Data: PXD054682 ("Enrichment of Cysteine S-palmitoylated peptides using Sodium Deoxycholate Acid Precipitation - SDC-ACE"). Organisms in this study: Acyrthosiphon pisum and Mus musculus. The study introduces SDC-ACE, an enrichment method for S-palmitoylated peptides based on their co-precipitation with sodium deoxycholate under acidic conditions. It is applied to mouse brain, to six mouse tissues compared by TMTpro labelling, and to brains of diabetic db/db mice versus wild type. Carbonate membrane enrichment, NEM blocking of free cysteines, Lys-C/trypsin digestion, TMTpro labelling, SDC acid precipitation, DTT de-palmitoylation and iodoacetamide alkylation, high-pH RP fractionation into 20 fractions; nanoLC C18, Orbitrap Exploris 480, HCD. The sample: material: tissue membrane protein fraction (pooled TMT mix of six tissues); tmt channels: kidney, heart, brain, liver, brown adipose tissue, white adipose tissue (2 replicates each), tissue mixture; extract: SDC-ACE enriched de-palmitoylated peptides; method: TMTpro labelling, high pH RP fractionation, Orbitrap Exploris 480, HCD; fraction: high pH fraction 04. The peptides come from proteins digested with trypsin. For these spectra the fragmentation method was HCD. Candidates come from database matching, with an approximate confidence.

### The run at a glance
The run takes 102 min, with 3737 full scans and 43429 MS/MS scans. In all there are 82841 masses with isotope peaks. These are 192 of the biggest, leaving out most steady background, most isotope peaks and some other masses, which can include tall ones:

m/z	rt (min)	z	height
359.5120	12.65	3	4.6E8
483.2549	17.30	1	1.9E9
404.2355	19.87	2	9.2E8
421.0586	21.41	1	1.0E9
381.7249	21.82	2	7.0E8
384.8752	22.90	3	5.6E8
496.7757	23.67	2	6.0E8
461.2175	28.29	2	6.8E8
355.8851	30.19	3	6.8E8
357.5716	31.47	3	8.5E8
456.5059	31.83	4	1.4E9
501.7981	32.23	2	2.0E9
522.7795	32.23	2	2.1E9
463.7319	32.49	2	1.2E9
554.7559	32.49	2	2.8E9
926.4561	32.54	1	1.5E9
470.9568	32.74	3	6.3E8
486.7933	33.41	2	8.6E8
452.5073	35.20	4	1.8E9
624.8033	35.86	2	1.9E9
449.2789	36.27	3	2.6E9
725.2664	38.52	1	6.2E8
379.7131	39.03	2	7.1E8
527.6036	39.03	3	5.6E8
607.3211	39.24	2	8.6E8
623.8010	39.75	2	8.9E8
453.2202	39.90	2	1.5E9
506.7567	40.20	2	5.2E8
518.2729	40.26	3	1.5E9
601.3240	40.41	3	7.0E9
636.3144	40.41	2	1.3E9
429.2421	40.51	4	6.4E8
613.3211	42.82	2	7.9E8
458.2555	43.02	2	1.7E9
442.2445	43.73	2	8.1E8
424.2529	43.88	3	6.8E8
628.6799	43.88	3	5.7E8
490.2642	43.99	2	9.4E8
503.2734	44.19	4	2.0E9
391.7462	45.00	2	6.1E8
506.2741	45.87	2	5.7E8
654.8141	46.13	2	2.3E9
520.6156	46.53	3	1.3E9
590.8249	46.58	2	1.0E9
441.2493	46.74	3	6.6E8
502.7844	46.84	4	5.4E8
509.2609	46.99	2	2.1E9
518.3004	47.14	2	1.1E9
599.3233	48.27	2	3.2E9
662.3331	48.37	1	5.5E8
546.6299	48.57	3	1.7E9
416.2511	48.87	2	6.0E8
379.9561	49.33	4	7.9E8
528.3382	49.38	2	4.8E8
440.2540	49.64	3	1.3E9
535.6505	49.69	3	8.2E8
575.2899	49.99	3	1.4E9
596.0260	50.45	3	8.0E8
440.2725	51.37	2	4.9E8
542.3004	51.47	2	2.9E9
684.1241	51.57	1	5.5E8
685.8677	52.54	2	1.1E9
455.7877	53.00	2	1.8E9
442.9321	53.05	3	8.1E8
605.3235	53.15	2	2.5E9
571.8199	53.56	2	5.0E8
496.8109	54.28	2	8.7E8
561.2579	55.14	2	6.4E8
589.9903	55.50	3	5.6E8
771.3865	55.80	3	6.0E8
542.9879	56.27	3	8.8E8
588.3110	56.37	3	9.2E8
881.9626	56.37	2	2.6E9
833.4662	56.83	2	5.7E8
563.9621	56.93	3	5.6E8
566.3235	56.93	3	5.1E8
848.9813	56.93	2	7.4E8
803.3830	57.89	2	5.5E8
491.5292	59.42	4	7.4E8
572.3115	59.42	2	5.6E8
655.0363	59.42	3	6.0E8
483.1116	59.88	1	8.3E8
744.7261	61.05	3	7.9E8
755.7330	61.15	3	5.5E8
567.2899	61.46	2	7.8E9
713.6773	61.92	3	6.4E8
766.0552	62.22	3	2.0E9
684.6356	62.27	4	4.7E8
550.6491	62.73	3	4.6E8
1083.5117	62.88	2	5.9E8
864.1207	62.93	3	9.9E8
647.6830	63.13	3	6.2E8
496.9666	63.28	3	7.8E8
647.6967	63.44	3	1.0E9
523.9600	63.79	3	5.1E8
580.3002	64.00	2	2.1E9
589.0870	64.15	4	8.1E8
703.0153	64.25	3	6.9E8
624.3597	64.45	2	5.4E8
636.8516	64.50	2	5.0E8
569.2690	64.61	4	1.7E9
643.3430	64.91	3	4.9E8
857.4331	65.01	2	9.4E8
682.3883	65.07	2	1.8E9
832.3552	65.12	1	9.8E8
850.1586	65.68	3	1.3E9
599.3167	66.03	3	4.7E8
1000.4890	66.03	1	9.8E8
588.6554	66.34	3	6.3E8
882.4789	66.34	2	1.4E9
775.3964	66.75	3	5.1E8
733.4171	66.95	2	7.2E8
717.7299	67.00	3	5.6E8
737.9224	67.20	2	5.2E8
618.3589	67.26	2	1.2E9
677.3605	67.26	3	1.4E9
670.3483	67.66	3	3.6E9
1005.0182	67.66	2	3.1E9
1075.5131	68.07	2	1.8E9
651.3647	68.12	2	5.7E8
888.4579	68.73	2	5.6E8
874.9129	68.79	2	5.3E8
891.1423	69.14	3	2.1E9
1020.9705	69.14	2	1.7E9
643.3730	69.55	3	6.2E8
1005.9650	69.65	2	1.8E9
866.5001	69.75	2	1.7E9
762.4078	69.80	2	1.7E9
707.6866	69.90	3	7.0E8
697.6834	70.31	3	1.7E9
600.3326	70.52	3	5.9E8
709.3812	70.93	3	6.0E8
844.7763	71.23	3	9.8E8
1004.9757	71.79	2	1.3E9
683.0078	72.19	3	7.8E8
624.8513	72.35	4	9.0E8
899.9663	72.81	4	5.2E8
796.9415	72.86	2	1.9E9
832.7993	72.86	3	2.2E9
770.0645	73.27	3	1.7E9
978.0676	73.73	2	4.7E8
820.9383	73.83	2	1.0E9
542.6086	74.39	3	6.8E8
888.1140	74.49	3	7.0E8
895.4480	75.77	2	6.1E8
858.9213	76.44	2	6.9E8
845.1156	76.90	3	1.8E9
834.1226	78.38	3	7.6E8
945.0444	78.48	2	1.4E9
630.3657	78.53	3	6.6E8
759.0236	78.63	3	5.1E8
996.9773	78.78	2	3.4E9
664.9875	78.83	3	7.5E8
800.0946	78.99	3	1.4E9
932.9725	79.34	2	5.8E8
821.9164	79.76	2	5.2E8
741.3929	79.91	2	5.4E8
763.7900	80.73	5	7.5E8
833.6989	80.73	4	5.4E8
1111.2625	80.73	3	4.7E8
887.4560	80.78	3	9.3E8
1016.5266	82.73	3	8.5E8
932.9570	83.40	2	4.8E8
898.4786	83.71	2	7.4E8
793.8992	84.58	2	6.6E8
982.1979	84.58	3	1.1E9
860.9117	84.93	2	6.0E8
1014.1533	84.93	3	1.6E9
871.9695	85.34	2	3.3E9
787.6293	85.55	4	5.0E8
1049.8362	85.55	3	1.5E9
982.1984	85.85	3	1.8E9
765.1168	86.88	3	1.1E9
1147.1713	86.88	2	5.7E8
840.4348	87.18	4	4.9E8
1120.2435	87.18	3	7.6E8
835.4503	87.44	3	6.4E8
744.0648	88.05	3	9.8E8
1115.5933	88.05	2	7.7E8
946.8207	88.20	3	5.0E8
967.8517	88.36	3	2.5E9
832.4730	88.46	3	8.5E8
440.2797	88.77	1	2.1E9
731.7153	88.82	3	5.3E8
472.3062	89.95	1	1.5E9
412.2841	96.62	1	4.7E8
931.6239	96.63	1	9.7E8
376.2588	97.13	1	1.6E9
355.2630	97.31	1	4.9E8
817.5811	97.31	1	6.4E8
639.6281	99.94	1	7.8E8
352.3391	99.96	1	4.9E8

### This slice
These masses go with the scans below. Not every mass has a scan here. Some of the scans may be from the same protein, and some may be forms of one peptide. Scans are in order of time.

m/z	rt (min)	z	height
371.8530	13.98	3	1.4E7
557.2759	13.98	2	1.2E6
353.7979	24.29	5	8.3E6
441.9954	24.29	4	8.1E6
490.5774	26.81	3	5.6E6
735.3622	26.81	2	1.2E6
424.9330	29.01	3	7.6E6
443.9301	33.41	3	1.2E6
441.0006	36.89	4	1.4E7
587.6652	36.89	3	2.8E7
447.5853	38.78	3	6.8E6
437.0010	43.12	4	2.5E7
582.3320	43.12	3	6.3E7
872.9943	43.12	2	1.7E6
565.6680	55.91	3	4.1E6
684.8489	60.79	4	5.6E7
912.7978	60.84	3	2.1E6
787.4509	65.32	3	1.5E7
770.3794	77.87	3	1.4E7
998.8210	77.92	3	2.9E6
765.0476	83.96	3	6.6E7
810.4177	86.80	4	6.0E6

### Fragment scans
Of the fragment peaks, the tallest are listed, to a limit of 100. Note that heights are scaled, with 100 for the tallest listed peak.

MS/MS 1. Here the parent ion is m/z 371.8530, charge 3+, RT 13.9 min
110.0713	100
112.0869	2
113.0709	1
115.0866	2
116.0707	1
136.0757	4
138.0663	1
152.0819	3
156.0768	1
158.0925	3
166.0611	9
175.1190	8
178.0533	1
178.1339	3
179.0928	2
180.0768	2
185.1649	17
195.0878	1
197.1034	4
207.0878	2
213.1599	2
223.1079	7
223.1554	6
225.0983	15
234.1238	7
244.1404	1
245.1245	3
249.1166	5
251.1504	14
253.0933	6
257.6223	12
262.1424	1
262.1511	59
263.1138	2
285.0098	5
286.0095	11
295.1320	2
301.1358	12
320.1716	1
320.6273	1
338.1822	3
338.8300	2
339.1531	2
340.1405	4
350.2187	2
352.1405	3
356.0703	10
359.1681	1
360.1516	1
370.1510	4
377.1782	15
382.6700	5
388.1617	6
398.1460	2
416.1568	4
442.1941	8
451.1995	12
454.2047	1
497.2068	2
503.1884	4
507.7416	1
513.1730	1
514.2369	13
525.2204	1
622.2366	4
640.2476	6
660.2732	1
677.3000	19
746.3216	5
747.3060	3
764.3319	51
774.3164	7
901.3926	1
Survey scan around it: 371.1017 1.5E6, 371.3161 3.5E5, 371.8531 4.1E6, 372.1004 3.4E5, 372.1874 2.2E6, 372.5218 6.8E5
Best candidate: VLHSYHDSR
How sure: 99%
From: Septin-6 (Septin6, Q9R1T4)
Ions assigned:
ion	m/z
Imm-H	110.07
Imm-R-NH3	112.09
Imm-Y	136.08
y1-NH3+	158.09
y1+	175.12
a2+	185.16
int HS-CO	197.10
int HS-H2O	207.09
b2+	213.16
int LH-CO	223.16
int HS	225.10
y2-H2O+	244.14
y2-NH3+	245.12
int LH	251.15
int HD	253.09
y4++	257.62
y2+	262.15
y7+++	301.14
int LHS-H2O	320.17
int LHS	338.18
y8+++	338.83
y5++	339.15
b3+	350.22
y3-H2O+	359.17
y3-NH3+	360.15
int HSY-H2O	370.15
y3+	377.18
y6++	382.67
int HSY	388.16
int YHD	416.16
y7-H2O++	442.19
y7++	451.20
y4-NH3+	497.21
int SYHD	503.19
y8++	507.74
y4+	514.24
int HSYH	525.22
y5-NH3+	660.27
y5+	677.30
y6-H2O+	746.32
y6-NH3+	747.31
y6+	764.33
y7+	901.39

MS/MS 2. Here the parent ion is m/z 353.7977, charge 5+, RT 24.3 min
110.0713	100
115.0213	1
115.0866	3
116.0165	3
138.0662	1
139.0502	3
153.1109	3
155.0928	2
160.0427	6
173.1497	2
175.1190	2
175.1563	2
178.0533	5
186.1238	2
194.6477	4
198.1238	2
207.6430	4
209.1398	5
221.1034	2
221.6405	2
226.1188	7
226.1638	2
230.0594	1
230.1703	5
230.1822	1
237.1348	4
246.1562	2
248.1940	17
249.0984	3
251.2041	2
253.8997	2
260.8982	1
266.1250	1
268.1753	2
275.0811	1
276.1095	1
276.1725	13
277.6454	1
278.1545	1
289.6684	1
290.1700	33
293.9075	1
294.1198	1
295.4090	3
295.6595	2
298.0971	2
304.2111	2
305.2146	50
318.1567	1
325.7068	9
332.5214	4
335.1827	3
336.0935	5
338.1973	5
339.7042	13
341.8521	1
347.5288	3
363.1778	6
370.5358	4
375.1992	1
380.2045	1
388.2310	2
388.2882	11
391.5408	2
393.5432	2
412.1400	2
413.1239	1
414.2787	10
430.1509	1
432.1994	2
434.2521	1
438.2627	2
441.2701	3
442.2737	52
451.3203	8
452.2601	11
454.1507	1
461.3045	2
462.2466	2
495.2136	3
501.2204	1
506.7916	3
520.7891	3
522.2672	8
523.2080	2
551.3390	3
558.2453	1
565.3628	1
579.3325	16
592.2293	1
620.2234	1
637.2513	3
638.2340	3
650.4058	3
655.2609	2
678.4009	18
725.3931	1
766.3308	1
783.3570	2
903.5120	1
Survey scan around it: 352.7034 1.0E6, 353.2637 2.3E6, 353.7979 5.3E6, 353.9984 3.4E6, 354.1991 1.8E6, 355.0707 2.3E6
Best candidate: [+304.2071]-HHVPQHC[+57.0215]NK[+304.2071]
How sure: 99%
From: Dual E2 ubiquitin-conjugating enzyme/E3 ubiquitin-protein ligase BIRC6 (Birc6, O88738)
Ions assigned:
ion	m/z
Imm-H	110.07
int PQ-CO	198.12
int HV-CO	209.14
b1++	221.64
int PQ	226.12
y1++	226.16
int HV	237.13
int QH	266.13
int C[+57.0215]N	275.08
b2++	290.17
int HC[+57.0215]	298.10
whole tag	305.21
b3++	339.70
b6+++	347.53
int PQH	363.18
b4++	388.23
int HC[+57.0215]N	412.14
a1+	414.28
b1+	442.27
y1+	451.32
b5++	452.26
int HVPQ	462.25
b6++	520.79
int PQHC[+57.0215]	523.21
a2+	551.34
y2+	565.36
b2+	579.33
int PQHC[+57.0215]N	637.25
a3+	650.41
b3+	678.40
y3+	725.39
b5+	903.51

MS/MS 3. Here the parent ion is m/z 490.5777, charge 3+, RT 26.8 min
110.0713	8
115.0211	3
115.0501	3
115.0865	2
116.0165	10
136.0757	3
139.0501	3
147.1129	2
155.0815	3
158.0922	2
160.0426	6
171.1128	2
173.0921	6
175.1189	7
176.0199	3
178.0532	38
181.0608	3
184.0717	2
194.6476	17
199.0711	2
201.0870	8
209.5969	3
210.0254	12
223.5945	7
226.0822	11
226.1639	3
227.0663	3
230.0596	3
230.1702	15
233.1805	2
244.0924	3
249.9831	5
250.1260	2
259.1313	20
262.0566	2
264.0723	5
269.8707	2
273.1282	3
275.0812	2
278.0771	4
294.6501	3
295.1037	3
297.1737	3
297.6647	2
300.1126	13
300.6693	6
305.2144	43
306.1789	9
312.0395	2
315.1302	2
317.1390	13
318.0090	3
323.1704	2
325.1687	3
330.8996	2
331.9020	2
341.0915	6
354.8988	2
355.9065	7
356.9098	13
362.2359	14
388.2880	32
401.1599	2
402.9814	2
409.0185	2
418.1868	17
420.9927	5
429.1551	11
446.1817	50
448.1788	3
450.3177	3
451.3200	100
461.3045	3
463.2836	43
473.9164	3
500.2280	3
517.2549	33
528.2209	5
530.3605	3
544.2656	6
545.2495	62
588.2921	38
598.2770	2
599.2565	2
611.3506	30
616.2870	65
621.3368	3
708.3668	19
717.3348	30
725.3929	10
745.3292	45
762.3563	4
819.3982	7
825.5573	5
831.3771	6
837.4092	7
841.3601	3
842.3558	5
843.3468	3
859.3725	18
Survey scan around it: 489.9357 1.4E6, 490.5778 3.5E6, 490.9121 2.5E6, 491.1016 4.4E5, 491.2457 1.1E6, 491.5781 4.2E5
Best candidate: C[+57.0215]REVAENC[+57.0215]K[+304.2071]
How sure: 99%
From: Isocitrate dehydrogenase [NAD] subunit alpha, mitochondrial (Idh3a, Q9D6R2)
Ions assigned:
ion	m/z
int VA	171.11
int AE-CO	173.09
int AE	201.09
b3++	223.59
int EN-H2O	226.08
y1++	226.16
int EN	244.09
b4++	273.13
int NC[+57.0215]	275.08
y2-NH3++	297.66
b2-NH3+	300.11
whole tag	305.21
y2++	306.18
int AEN	315.13
b2+	317.14
a3+	418.19
b3-NH3+	429.16
b3+	446.18
y1+	451.32
a4+	517.25
b4-NH3+	528.22
b4+	545.25
a5+	588.29
b5-H2O+	598.28
b5-NH3+	599.26
y2+	611.35
b5+	616.29
y3-NH3+	708.37
a6+	717.33
y3+	725.39
b6+	745.33
a7+	831.38
y4-NH3+	837.41
b7-H2O+	841.36
b7+	859.37

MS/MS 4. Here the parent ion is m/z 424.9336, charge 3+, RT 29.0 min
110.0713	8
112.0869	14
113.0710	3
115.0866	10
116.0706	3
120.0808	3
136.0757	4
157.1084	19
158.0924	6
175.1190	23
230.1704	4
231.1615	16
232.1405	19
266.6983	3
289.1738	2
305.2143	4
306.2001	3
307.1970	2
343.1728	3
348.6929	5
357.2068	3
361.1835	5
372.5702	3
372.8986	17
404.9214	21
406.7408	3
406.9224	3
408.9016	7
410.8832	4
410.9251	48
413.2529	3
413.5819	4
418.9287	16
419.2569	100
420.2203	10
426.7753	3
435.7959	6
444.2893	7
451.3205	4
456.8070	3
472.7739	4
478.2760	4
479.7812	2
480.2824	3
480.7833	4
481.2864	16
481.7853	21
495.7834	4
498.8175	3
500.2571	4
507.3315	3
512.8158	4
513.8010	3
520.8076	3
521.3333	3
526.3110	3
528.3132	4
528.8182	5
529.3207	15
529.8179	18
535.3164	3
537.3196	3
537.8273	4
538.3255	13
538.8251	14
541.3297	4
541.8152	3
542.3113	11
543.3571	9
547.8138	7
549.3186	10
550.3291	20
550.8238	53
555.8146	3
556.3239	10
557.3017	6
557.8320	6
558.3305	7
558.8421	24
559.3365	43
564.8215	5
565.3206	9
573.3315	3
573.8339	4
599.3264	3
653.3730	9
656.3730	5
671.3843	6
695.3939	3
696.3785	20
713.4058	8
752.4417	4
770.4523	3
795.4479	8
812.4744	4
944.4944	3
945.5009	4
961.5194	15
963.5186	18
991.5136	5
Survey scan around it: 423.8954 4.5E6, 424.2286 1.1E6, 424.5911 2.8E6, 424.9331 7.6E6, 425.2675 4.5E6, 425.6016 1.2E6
Best candidate: [+304.2071]-RVPVREGR
How sure: 95%
From: Acyl-coenzyme A thioesterase 1 (Acot1, O55137) (or a close relative)
Ions assigned:
ion	m/z
Imm-R-NH3	112.09
y1-H2O+	157.11
y1-NH3+	158.09
y1+	175.12
b1++	231.16
y2+	232.14
whole tag	305.21
y3-H2O+	343.17
y6-NH3++	348.69
y6++	357.21
y3+	361.18
y7++	406.74
precursor-H2O+++	418.93
precursor-NH3+++	419.26
b5++	456.81
y4-NH3+	500.26
b6-NH3++	512.82
b6++	521.33
b7-NH3++	541.33
b2-NH3+	543.36
y5-NH3+	599.33
y6-H2O+	695.39
y6-NH3+	696.38
y6+	713.41
y7-NH3+	795.45
y7+	812.47

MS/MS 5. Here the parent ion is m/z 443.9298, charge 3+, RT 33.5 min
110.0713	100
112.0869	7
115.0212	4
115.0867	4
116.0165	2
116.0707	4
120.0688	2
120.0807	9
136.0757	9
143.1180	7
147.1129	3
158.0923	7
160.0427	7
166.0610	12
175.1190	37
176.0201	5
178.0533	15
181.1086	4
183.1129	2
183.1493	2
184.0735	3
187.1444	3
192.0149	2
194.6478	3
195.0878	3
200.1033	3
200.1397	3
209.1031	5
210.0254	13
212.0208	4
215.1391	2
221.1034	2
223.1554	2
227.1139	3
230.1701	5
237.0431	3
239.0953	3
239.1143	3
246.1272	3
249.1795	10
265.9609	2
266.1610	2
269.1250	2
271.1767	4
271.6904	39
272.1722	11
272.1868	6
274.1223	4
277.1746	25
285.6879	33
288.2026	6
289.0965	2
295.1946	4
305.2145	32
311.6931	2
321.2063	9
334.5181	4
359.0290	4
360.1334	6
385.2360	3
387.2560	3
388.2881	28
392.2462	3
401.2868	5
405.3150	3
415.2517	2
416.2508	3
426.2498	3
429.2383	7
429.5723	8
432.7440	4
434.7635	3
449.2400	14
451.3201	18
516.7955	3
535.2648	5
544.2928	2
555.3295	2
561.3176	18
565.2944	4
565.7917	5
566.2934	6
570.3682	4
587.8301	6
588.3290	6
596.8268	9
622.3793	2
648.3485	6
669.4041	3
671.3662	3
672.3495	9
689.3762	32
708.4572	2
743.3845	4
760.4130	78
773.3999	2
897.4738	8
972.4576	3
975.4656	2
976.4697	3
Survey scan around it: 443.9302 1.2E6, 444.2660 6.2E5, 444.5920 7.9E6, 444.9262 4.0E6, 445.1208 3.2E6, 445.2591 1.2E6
Best candidate: [+304.2071]-KHAQC[+57.0215]LLR
How sure: 80%
Alternatives: K[+304.2071]HAQC[+57.0215]LLR 20%
Too few site-determining ions to place the modification firmly.
From: Dual E2 ubiquitin-conjugating enzyme/E3 ubiquitin-protein ligase BIRC6 (Birc6, O88738)
Ions assigned (first sequence):
ion	m/z
Imm-H	110.07
Imm-R-NH3	112.09
y1-NH3+	158.09
y1+	175.12
int HA-CO	181.11
int AQ	200.10
int HA	209.10
int C[+57.0215]L-CO	246.13
y2-NH3+	271.18
int C[+57.0215]L	274.12
b2-NH3++	277.17
b2++	285.69
y2+	288.20
int QC[+57.0215]	289.10
whole tag	305.21
b3++	321.21
int AQC[+57.0215]	360.13
b4++	385.24
y3+	401.29
a1+	405.32
y7++	449.24
y4-NH3+	544.29
y4+	561.32
b2+	570.37
y5-NH3+	672.35
y5+	689.38
y6-NH3+	743.38
y6+	760.41
y7+	897.47

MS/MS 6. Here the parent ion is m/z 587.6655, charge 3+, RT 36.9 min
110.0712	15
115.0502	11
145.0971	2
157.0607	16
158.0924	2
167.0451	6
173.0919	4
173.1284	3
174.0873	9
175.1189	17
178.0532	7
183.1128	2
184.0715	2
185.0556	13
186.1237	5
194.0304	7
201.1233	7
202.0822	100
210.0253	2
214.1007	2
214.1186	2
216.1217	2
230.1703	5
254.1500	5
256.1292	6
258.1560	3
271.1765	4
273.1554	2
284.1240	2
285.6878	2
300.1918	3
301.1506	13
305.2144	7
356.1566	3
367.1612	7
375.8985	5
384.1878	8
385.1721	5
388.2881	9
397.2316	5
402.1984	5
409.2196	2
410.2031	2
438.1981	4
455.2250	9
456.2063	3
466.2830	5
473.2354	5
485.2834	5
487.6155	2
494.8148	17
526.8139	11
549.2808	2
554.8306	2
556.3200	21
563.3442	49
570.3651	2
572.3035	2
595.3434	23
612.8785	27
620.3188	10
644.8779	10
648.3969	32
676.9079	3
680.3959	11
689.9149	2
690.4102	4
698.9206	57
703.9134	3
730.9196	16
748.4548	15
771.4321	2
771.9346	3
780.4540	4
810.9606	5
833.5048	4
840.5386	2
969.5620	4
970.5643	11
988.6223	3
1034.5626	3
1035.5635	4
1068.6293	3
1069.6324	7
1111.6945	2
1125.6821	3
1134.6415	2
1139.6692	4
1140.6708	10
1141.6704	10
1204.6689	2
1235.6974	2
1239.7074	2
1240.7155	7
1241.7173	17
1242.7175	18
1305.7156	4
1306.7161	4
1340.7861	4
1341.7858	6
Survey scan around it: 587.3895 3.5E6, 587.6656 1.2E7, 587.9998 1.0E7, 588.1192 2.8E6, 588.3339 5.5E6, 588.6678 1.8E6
Best candidate: SNVTAVHK[+304.2071]ANIM[+15.9949]R
How sure: 99%
From: Isocitrate dehydrogenase [NAD] subunit alpha, mitochondrial (Idh3a, Q9D6R2)
Ions assigned:
ion	m/z
Imm-H	110.07
y1-NH3+	158.09
a2+	174.09
y1+	175.12
b2-H2O+	184.07
b2-NH3+	185.06
b2+	202.08
y2-CH4SO+	258.16
a3+	273.16
b3-NH3+	284.12
b3+	301.15
whole tag	305.21
b4-H2O+	384.19
b4-NH3+	385.17
b4+	402.20
int TAVH	409.22
b5-H2O+	455.23
b5-NH3+	456.21
b5+	473.24
y4-CH4SO+	485.28
y10+++	487.62
y6-CH4SO++	494.81
y6++	526.81
y4+	549.28
y5-CH4SO+	556.32
y7-CH4SO++	563.34
b6+	572.30
y7++	595.34
y8-CH4SO++	612.88
y5+	620.32
y8++	644.88
y9-CH4SO++	648.40
y9++	680.40
y10-CH4SO++	698.92
y10++	730.92
y11-CH4SO++	748.45
y11-NH3++	771.93
y11++	780.45
y6-CH4SO+	988.62
y7-CH4SO+	1125.68
b8+	1141.67

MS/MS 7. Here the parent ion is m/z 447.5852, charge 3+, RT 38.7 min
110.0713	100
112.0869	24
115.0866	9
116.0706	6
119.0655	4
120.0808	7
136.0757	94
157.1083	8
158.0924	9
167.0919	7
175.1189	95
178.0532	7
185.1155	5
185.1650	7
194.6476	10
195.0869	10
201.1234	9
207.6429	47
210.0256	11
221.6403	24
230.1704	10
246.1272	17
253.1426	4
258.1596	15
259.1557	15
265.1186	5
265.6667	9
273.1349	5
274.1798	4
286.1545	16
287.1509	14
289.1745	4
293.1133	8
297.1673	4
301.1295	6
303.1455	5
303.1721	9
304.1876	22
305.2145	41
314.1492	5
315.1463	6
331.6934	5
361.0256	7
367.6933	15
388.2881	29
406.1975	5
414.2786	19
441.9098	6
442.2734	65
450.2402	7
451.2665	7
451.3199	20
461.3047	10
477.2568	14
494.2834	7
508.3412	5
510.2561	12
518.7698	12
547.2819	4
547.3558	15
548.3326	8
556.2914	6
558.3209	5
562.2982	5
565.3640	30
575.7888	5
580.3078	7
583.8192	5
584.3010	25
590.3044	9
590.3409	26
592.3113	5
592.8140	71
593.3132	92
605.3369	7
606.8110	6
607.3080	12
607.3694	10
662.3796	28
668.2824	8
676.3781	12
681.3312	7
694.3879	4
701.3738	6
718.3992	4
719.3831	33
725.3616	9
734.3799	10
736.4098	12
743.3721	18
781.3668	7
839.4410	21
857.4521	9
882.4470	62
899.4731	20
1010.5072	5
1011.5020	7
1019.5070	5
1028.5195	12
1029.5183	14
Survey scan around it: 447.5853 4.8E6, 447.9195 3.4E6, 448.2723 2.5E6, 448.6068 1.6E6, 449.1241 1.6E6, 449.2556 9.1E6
Best candidate: [+304.2071]-HYELYRR
How sure: 99%
From: Septin-6 (Septin6, Q9R1T4) (or a close relative)
Ions assigned:
ion	m/z
Imm-H	110.07
Imm-R-NH3	112.09
Imm-Y	136.08
y1-H2O+	157.11
y1-NH3+	158.09
y1+	175.12
b1++	221.64
int YE-CO	265.12
int YE	293.11
b2++	303.17
y4++	304.19
whole tag	305.21
b3++	367.69
int YEL	406.20
a1+	414.28
precursor-NH3+++	441.91
b1+	442.27
y6++	450.24
y3-NH3+	477.26
y3+	494.28
int ELYR	562.30
b6++	583.82
y4-NH3+	590.34
b2+	605.34
y4+	607.37
y5-H2O+	718.40
y5-NH3+	719.38
b3+	734.38
y5+	736.41
y6-NH3+	882.45
y6+	899.47

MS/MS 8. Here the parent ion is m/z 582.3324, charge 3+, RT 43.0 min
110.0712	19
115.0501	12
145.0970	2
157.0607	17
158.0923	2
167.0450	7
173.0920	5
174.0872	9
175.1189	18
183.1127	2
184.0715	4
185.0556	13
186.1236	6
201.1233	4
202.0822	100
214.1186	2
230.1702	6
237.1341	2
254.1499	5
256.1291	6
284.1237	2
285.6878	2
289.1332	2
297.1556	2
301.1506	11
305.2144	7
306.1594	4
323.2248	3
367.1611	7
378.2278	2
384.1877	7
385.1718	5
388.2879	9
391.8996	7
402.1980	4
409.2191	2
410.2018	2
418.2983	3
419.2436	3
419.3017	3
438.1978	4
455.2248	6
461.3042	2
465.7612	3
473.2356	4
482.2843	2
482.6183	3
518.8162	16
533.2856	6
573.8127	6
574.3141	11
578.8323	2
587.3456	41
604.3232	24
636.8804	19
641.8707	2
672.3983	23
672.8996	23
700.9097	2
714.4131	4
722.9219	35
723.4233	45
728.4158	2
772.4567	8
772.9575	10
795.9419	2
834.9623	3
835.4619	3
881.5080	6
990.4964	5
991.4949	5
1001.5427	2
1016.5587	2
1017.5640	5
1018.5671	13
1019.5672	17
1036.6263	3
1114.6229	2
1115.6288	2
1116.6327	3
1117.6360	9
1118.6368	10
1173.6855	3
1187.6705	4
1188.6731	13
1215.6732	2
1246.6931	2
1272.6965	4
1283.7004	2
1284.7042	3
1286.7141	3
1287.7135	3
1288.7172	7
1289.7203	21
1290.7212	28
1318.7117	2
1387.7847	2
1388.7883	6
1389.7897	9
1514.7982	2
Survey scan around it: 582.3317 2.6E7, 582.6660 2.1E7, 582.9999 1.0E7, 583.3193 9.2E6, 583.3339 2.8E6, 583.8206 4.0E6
Compared with scan 6, the neutral mass is about 16.00 Da lighter. Recurring here: scan 6's b2+, b3+, b4+, b5+ and y1+. Moved by the same mass, divided by the ion's charge: scan 6's y4+ to 533.29, y5+ to 604.32, y6++ to 518.82, y7++ to 587.35, y8++ to 636.88.
Best candidate: SNVTAVHK[+304.2071]ANIMR
How sure: 99%
From: Isocitrate dehydrogenase [NAD] subunit alpha, mitochondrial (Idh3a, Q9D6R2)
Ions assigned:
ion	m/z
Imm-H	110.07
int TA-CO	145.10
y1-NH3+	158.09
int TA	173.09
a2+	174.09
y1+	175.12
int VT-H2O	183.11
b2-H2O+	184.07
b2-NH3+	185.06
int NV-CO	186.12
int VT	201.12
b2+	202.08
int NV	214.12
int VH	237.13
b3-NH3+	284.12
y2-NH3+	289.13
b3+	301.15
whole tag	305.21
y2+	306.16
b4-H2O+	384.19
b4-NH3+	385.17
b4+	402.20
int TAVH	409.22
y3+	419.24
b5-H2O+	455.22
b5+	473.24
y10+++	482.28
y10+++ iso1	482.62
y6++	518.82
y4+	533.29
y7-NH3++	578.83
y7++	587.35
y5+	604.32
y8++	636.88
y9++	672.40
y9++ iso1	672.90
y10-NH3++	714.41
y10++	722.92
y10++ iso1	723.42
y11++	772.46
y11++ iso1	772.96
y6+	1036.63
y7+	1173.69

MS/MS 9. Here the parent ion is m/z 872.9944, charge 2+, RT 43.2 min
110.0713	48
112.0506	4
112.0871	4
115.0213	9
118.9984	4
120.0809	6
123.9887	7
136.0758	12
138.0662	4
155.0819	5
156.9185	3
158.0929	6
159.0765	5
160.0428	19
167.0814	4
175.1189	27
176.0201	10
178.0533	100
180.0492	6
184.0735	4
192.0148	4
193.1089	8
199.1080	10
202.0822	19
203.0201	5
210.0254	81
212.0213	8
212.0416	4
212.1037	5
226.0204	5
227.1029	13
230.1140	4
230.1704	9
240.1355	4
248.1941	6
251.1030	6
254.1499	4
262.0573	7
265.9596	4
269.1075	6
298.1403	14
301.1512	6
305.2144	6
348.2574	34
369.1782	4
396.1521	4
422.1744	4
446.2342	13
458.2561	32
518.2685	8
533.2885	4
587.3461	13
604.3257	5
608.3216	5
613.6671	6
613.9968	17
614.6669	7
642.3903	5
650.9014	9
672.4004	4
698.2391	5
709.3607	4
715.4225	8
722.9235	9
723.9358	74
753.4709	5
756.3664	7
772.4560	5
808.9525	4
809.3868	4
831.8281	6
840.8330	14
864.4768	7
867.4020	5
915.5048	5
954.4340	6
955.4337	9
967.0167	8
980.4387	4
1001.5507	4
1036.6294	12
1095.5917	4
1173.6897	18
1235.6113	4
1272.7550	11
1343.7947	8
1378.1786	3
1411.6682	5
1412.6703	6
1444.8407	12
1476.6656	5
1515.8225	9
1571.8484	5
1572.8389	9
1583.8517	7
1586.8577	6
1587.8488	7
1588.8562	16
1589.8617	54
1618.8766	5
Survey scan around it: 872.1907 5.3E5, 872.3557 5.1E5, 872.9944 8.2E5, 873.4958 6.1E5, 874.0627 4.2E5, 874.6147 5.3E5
Same neutral mass as scan 8, at another charge and at about the same time. The peaks in common include that scan's y4+, y5+, y6+, y7+, y7++, y9++, y10++ and y11++.
Best candidate: SNVTAVHK[+304.2071]ANIMR
How sure: 99%
From: Isocitrate dehydrogenase [NAD] subunit alpha, mitochondrial (Idh3a, Q9D6R2)
Ions assigned:
ion	m/z
Imm-H	110.07
Imm-R-NH3	112.09
y1-NH3+	158.09
y1+	175.12
b2-H2O+	184.07
b2+	202.08
b3+	301.15
whole tag	305.21
y4+	533.29
y7++	587.35
y5+	604.33
y9++	672.40
b7+	709.36
y10++	722.92
y11++	772.46
precursor-NH3++	864.48
y6+	1036.63
y7+	1173.69
y8+	1272.76
y9+	1343.79
y10+	1444.84

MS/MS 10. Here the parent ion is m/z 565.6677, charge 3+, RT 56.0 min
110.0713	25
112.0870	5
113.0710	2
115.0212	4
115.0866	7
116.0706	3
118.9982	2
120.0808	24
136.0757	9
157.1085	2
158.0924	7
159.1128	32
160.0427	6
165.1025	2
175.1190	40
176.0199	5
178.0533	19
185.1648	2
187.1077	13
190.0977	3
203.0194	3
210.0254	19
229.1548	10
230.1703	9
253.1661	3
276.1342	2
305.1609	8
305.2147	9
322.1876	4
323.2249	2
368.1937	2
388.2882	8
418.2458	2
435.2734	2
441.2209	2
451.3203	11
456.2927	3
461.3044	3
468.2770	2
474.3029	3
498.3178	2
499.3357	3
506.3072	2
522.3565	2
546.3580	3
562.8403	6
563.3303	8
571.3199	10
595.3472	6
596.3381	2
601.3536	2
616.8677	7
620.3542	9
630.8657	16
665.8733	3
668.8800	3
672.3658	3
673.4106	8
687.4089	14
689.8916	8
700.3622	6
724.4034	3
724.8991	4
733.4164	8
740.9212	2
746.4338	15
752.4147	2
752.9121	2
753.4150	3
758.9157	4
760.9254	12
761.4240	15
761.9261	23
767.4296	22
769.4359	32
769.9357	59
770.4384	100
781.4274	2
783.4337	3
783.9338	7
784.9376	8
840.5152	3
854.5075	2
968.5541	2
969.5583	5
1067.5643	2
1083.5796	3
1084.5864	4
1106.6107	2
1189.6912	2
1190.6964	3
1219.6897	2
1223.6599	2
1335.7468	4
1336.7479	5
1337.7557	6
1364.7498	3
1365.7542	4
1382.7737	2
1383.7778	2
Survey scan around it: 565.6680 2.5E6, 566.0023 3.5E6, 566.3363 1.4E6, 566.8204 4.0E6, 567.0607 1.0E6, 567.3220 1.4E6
Best candidate: SVLRDEK[+304.2071]GALFR
How sure: 99%
From: Acyl-coenzyme A thioesterase 1 (Acot1, O55137) (or a close relative)
Ions assigned:
ion	m/z
Imm-R-NH3	112.09
Imm-F	120.08
y1-H2O+	157.11
y1-NH3+	158.09
a2+	159.11
y1+	175.12
b2+	187.11
y2-NH3+	305.16
whole tag	305.21
y2+	322.19
y3-NH3+	418.25
y3+	435.27
b4+	456.29
y6++	498.32
y4+	506.31
y7++	562.84
y5+	563.33
b5+	571.32
b8++	595.35
y8++	620.35
b9++	630.87
a6+	672.37
b10++	687.41
y9-NH3++	689.89
b6+	700.36
y10-NH3++	746.43
b8+	1189.69
b8+ iso1	1190.70

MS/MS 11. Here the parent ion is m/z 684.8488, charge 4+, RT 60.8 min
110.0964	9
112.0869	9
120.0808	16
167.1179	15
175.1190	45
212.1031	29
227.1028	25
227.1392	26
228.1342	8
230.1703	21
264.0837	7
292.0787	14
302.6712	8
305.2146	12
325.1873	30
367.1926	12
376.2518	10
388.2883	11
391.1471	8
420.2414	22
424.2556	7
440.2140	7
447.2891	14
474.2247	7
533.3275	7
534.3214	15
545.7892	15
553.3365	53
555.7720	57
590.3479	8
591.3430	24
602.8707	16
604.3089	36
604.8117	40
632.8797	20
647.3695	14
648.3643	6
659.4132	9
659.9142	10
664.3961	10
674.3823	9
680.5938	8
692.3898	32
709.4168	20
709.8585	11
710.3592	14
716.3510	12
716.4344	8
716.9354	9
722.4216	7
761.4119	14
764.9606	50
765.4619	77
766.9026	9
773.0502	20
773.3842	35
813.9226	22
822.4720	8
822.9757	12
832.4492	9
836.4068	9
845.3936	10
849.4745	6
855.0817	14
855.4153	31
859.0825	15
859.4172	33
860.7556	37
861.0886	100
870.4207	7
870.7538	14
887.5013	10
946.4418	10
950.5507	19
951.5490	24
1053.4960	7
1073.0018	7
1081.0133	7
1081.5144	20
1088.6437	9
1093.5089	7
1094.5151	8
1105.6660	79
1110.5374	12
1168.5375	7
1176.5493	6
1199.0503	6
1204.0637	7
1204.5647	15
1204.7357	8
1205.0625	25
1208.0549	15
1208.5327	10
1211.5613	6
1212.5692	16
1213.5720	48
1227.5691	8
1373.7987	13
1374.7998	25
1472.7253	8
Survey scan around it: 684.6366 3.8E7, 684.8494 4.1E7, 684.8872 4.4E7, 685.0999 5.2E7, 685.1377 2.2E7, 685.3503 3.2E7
Best candidate: [+304.2071]-DLGGNAK[+304.2071]C[+57.0215]SDFTEEIC[+57.0215]RR
How sure: 99%
From: Isocitrate dehydrogenase [NAD] subunit alpha, mitochondrial (Idh3a, Q9D6R2)
Ions assigned:
ion	m/z
Imm-R-NH3	112.09
Imm-F	120.08
y1+	175.12
y4++	302.67
whole tag	305.21
y5++	367.19
b1+	420.24
y3-NH3+	474.22
b2+	533.33
y8++	555.77
b3+	590.35
b7++	632.88
b4+	647.37
precursor-NH3++++	680.59
y15+++	716.35
b5+	761.41
y17+++	773.05
y17+++ iso1	773.38
b10++	813.92
b6+	832.45
y6-NH3+	845.39
y7-NH3+	946.44
y8-NH3+	1093.51
y8-NH3+ iso1	1094.52
y8+	1110.54
y9-NH3+	1208.53

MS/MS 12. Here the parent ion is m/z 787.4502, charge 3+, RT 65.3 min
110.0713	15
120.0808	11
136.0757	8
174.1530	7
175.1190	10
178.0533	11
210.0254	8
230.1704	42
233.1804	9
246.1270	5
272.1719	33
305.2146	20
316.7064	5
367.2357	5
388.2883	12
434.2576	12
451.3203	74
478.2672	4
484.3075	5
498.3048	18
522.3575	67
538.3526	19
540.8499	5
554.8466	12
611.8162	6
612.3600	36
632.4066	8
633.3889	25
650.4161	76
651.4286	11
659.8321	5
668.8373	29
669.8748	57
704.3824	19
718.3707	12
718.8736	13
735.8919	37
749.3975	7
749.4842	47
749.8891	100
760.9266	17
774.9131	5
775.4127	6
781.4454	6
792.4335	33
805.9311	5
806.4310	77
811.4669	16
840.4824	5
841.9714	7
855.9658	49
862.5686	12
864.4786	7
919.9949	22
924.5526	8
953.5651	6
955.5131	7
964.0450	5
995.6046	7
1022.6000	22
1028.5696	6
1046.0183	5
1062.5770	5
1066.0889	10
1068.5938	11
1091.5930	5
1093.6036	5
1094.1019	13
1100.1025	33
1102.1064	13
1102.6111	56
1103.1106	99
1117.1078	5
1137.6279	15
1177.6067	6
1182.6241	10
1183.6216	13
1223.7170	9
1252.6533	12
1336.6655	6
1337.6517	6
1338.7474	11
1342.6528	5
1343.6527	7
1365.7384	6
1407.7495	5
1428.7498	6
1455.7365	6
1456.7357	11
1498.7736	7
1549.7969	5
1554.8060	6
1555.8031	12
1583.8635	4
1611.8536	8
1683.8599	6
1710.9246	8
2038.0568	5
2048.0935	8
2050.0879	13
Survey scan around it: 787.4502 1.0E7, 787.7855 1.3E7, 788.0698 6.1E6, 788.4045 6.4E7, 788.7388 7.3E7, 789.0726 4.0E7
Best candidate: [+304.2071]-EK[+304.2071]EIDDC[+57.0215]LVQAK[+304.2071]
How sure: 99%
From: Receptor expression-enhancing protein 1 (Reep1, Q8BGH4)
Ions assigned:
ion	m/z
whole tag	305.21
b1+	434.26
y1+	451.32
b3++	498.30
y2+	522.36
b4++	554.85
b5++	612.36
y3-H2O+	632.41
y3-NH3+	633.39
y3+	650.42
b6++	669.87
y4+	749.48
b7++	749.89
precursor-H2O+++	781.45
b8++	806.43
b9++	855.97
y5+	862.57
b10++	919.99
b11++	955.51
y11++	964.05
b3+	995.60
y6+	1022.60
y7+	1137.63
b5+	1223.72
y8+	1252.65
b6+	1338.75
y9+	1365.74
b7+	1498.77
a8+	1583.86
b8+	1611.85
b9+	1710.92

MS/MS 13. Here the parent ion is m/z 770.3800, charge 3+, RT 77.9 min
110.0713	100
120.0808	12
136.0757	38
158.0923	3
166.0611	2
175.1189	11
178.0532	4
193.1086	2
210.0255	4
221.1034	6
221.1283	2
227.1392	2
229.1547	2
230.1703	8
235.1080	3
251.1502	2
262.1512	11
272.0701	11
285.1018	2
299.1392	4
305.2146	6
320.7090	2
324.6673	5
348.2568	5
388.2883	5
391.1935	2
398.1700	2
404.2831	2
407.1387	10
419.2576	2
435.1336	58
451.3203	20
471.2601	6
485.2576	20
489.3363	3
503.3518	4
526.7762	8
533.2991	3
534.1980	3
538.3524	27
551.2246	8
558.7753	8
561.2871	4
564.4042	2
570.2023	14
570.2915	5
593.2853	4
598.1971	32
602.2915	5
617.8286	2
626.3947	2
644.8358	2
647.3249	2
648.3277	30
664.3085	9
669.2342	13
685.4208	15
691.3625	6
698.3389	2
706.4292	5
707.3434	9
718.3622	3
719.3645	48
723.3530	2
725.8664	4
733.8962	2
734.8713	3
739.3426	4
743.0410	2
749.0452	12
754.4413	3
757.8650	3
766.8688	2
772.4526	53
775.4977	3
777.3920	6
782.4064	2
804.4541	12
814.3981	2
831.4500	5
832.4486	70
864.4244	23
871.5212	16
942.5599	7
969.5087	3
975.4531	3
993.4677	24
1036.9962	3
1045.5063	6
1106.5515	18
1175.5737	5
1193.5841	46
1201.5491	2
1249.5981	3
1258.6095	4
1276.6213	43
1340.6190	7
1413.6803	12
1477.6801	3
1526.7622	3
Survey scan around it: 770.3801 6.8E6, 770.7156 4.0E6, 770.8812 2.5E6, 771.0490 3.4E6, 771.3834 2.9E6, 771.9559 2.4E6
Best candidate: [+304.2071]-NNDALHM[+15.9949]SLESLIC[+57.0215]ESR
How sure: 99%
From: Unconventional myosin-VI (Myo6, Q64331)
Ions assigned:
ion	m/z
Imm-H	110.07
y1-NH3+	158.09
y1+	175.12
int LH	251.15
y2+	262.15
int HM[+15.9949]	285.10
whole tag	305.21
y3+	391.19
b1+	419.26
b6++	485.26
b2+	533.30
y4-NH3+	534.20
y4+	551.22
b7++	558.78
b8-H2O++	593.29
b8++	602.29
b3+	648.33
y5+	664.31
y12-CH4SO++	707.34
b4+	719.36
b10++	723.35
y12++	739.34
precursor-CH4SO+++	749.05
b11-H2O++	757.87
b11++	766.87
y6+	777.39
a5+	804.45
b5+	832.45
y7+	864.42
b6+	969.51
y8-H2O+	975.45
y8+	993.47
y9+	1106.55
y10-H2O+	1175.57
y10+	1193.58
y11-CH4SO+	1276.62
y11+	1340.62
y12-CH4SO+	1413.68
y12+	1477.68
y13-CH4SO+	1526.76

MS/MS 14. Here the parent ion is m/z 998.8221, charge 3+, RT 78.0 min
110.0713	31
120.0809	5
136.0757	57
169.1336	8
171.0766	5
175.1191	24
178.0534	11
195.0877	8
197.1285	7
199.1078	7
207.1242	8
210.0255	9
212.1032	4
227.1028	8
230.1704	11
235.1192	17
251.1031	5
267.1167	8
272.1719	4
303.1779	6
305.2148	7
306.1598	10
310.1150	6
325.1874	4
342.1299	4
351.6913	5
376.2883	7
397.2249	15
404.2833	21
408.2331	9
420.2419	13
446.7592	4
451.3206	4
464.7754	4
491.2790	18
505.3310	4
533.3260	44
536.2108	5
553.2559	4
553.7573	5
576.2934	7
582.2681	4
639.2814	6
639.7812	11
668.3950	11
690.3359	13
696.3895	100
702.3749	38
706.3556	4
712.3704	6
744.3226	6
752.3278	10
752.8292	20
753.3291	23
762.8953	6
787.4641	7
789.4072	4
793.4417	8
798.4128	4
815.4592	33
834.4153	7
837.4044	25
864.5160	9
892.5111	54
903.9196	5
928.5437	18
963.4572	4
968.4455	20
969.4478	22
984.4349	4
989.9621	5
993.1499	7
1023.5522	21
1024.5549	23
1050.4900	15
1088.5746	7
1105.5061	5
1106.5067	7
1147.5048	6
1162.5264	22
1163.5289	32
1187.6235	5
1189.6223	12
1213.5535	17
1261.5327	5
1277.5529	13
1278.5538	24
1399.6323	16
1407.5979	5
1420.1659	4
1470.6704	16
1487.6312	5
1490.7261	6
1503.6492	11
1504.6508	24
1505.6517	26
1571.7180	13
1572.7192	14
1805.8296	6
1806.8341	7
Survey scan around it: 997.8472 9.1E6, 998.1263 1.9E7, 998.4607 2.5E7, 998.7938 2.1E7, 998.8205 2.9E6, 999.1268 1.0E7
Best candidate: [+304.2071]-DAPNLIC[+57.0215]TPHTAWYSEQASLEMR
How sure: 99%
From: C-terminal-binding protein 2 (Ctbp2, P56546)
Ions assigned:
ion	m/z
Imm-H	110.07
Imm-Y	136.08
y1+	175.12
whole tag	305.21
y2+	306.16
int PNL	325.19
b1+	420.24
b2+	491.28
b4+	702.37
y6+	706.36
b10++	712.37
b11++	762.90
a5+	787.46
b12-H2O++	789.41
b12++	798.41
b5+	815.46
y7+	834.42
b6+	928.54
y8+	963.46
precursor-NH3+++	993.15
y9+	1050.49
b7+	1088.57
b8+	1189.62
y10+	1213.55
y11+	1399.63
y12+	1470.67
y13+	1571.72
y13+ iso1	1572.72
y15+	1805.83
y15+ iso1	1806.83

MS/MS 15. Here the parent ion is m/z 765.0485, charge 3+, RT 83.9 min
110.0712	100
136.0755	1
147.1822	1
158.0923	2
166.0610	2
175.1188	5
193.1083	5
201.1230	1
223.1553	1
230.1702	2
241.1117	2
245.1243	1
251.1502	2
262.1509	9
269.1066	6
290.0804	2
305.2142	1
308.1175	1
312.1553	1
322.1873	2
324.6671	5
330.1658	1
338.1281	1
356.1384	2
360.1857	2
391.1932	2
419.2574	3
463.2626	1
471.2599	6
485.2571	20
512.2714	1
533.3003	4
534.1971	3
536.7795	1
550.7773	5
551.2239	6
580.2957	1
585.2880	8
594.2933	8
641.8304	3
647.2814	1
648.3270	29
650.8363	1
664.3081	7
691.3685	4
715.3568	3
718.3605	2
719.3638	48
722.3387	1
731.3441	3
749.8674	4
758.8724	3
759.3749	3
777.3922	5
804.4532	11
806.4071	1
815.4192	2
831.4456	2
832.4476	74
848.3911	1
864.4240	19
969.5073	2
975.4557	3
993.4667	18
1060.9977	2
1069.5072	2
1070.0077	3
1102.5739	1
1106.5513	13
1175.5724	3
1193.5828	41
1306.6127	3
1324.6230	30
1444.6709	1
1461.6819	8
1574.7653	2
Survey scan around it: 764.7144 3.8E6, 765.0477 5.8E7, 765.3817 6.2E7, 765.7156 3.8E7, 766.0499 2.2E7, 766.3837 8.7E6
Against scan 13, this peptide measures about 15.99 Da lighter. Recurring here: that scan's y3+, y4+, y5+, y6+, y7+, y8+, y9+ and y10+. Moved by the same mass, divided by the ion's charge: that scan's b7++ to 550.78, b8++ to 594.29, b10++ to 715.36, b11++ to 758.87, y11+ to 1324.62.
Best candidate: [+304.2071]-NNDALHMSLESLIC[+57.0215]ESR
How sure: 99%
From: Unconventional myosin-VI (Myo6, Q64331)
Ions assigned:
ion	m/z
Imm-H	110.07
y1-NH3+	158.09
y1+	175.12
int SL	201.12
int LH-CO	223.16
int HM-CO	241.11
y2-NH3+	245.12
int LH	251.15
y2+	262.15
int HM	269.11
int C[+57.0215]E	290.08
whole tag	305.21
int SLE-H2O	312.16
int ALH	322.19
int SLE	330.17
int HMS-H2O	338.13
int HMS	356.14
y3+	391.19
b1+	419.26
b6++	485.26
b2+	533.30
y4-NH3+	534.20
b7++	550.78
y4+	551.22
b8-H2O++	585.29
b8++	594.29
b9-H2O++	641.83
y5-NH3+	647.28
b3+	648.33
b9++	650.84
y5+	664.31
a4+	691.37
b10++	715.36
b4+	719.36
y12-H2O++	722.34
y12++	731.34
b11-H2O++	749.87
b11++	758.87
precursor-NH3+++	759.37
y6+	777.39
a5+	804.45
b12-H2O++	806.41
b12++	815.42
b5+	832.45
y7+	864.42
b6+	969.51
y8-H2O+	975.46
y8+	993.47
y9+	1106.55
y10-H2O+	1175.57
y10+	1193.58
y11-H2O+	1306.61
y11+	1324.62
y12+	1461.68
y13+	1574.77

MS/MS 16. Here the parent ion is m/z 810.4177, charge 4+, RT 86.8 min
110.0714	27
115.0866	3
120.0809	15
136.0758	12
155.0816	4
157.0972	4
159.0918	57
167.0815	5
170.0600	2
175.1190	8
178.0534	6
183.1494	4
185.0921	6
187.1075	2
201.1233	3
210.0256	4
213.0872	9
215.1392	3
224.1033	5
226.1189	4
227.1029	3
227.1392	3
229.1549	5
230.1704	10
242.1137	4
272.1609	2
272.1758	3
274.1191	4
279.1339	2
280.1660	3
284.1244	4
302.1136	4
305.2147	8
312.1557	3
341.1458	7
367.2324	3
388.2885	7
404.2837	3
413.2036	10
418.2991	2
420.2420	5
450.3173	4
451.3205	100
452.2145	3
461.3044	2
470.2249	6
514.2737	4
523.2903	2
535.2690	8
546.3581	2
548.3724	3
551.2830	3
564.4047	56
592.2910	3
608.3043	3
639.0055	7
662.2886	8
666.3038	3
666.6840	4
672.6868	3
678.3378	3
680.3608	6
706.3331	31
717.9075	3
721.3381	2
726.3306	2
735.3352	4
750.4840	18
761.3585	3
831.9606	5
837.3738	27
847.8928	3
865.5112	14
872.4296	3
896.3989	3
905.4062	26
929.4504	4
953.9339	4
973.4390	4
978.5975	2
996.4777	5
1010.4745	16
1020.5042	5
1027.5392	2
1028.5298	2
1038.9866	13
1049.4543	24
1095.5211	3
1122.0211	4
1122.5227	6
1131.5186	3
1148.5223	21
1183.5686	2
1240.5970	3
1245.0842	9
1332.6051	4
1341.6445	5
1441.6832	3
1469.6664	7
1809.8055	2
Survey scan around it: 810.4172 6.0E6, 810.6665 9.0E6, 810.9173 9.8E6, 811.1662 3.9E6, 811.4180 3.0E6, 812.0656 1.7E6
Best candidate: [+304.2071]-DDGNMPDVPSHPQDPLGPSLDWLK[+304.2071]
How sure: 99%
From: NADH dehydrogenase [ubiquinone] 1 alpha subcomplex subunit 3 (Ndufa3, Q9CQ91)
Ions assigned:
ion	m/z
Imm-H	110.07
int GP	155.08
int PS-CO	157.10
Imm-W	159.09
int PS-H2O	167.08
int PS	185.09
int SL	201.12
int PD	213.09
int GPS-H2O	224.10
int PQ	226.12
int GPS	242.11
int DW-CO	274.12
int DW	302.11
whole tag	305.21
int PDV	312.16
int PQD	341.15
y3-NH3++	367.23
int PSLD	413.20
b1+	420.24
y1+	451.32
b2+	535.27
int PQDPL	551.28
y2+	564.40
b3+	592.29
int PQDPLG	608.30
int PSHPQD	662.29
a4+	678.34
b4+	706.33
b11-H2O++	726.33
b11++	735.34
y3+	750.48
b5+	837.37
b13++	847.89
y4+	865.51
b14-H2O++	896.40
b14++	905.41
b15++	953.93
y5+	978.60
b16++	1010.47
b17++	1038.99
b7+	1049.45
b19-H2O++	1122.02
b19-NH3++	1122.52
b8+	1148.52
b21++	1245.08
b10+	1332.61
b11+	1469.67
b14+	1809.81

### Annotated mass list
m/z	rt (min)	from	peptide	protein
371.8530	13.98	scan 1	VLHSYHDSR	Septin6
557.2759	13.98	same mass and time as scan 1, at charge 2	VLHSYHDSR	Septin6
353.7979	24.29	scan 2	[+304.2071]-HHVPQHC[+57.0215]NK[+304.2071]	Birc6
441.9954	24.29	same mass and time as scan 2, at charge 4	[+304.2071]-HHVPQHC[+57.0215]NK[+304.2071]	Birc6
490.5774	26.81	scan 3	C[+57.0215]REVAENC[+57.0215]K[+304.2071]	Idh3a
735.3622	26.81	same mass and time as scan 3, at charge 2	C[+57.0215]REVAENC[+57.0215]K[+304.2071]	Idh3a
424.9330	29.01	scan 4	[+304.2071]-RVPVREGR	Acot1 (or a close relative)
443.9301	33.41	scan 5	[+304.2071]-KHAQC[+57.0215]LLR (site uncertain)	Birc6
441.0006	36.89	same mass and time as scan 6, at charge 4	SNVTAVHK[+304.2071]ANIM[+15.9949]R	Idh3a
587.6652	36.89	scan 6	SNVTAVHK[+304.2071]ANIM[+15.9949]R	Idh3a
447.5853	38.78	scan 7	[+304.2071]-HYELYRR	Septin6 (or a close relative)
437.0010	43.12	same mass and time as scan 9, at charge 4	SNVTAVHK[+304.2071]ANIMR	Idh3a
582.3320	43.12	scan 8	SNVTAVHK[+304.2071]ANIMR	Idh3a
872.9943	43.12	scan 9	SNVTAVHK[+304.2071]ANIMR	Idh3a
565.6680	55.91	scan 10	SVLRDEK[+304.2071]GALFR	Acot1 (or a close relative)
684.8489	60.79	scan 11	[+304.2071]-DLGGNAK[+304.2071]C[+57.0215]SDFTEEIC[+57.0215]RR	Idh3a
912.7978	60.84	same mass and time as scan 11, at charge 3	[+304.2071]-DLGGNAK[+304.2071]C[+57.0215]SDFTEEIC[+57.0215]RR	Idh3a
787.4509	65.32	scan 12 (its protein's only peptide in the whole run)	[+304.2071]-EK[+304.2071]EIDDC[+57.0215]LVQAK[+304.2071]	Reep1 (rests on one peptide)
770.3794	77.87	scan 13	[+304.2071]-NNDALHM[+15.9949]SLESLIC[+57.0215]ESR	Myo6
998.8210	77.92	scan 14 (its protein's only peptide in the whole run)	[+304.2071]-DAPNLIC[+57.0215]TPHTAWYSEQASLEMR	Ctbp2 (rests on one peptide)
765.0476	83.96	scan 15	[+304.2071]-NNDALHMSLESLIC[+57.0215]ESR	Myo6
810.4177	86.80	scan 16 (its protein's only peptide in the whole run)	[+304.2071]-DDGNMPDVPSHPQDPLGPSLDWLK[+304.2071]	Ndufa3 (rests on one peptide)

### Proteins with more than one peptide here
- Scans 1 and 7: 2 peptides of Septin-6 (Septin6, Q9R1T4). These scans cover residues 139-147 and 294-300 of its 434 residues. 1 of the peptides could also come from a close relative.
- Scans 2 and 5: 2 peptides of Dual E2 ubiquitin-conjugating enzyme/E3 ubiquitin-protein ligase BIRC6 (Birc6, O88738). These scans cover residues 3690-3698 and 4203-4210 of its 4882 residues.
- Scans 3, 6, 8, 9 and 11: 3 peptides of Isocitrate dehydrogenase [NAD] subunit alpha, mitochondrial (Idh3a, Q9D6R2). These scans cover residues 193-205, 215-223 and 344-361 of its 366 residues.
- Scans 4 and 10: 2 peptides of Acyl-coenzyme A thioesterase 1 (Acot1, O55137). These scans cover residues 36-47 and 136-143 of its 419 residues. Each could also come from a close relative.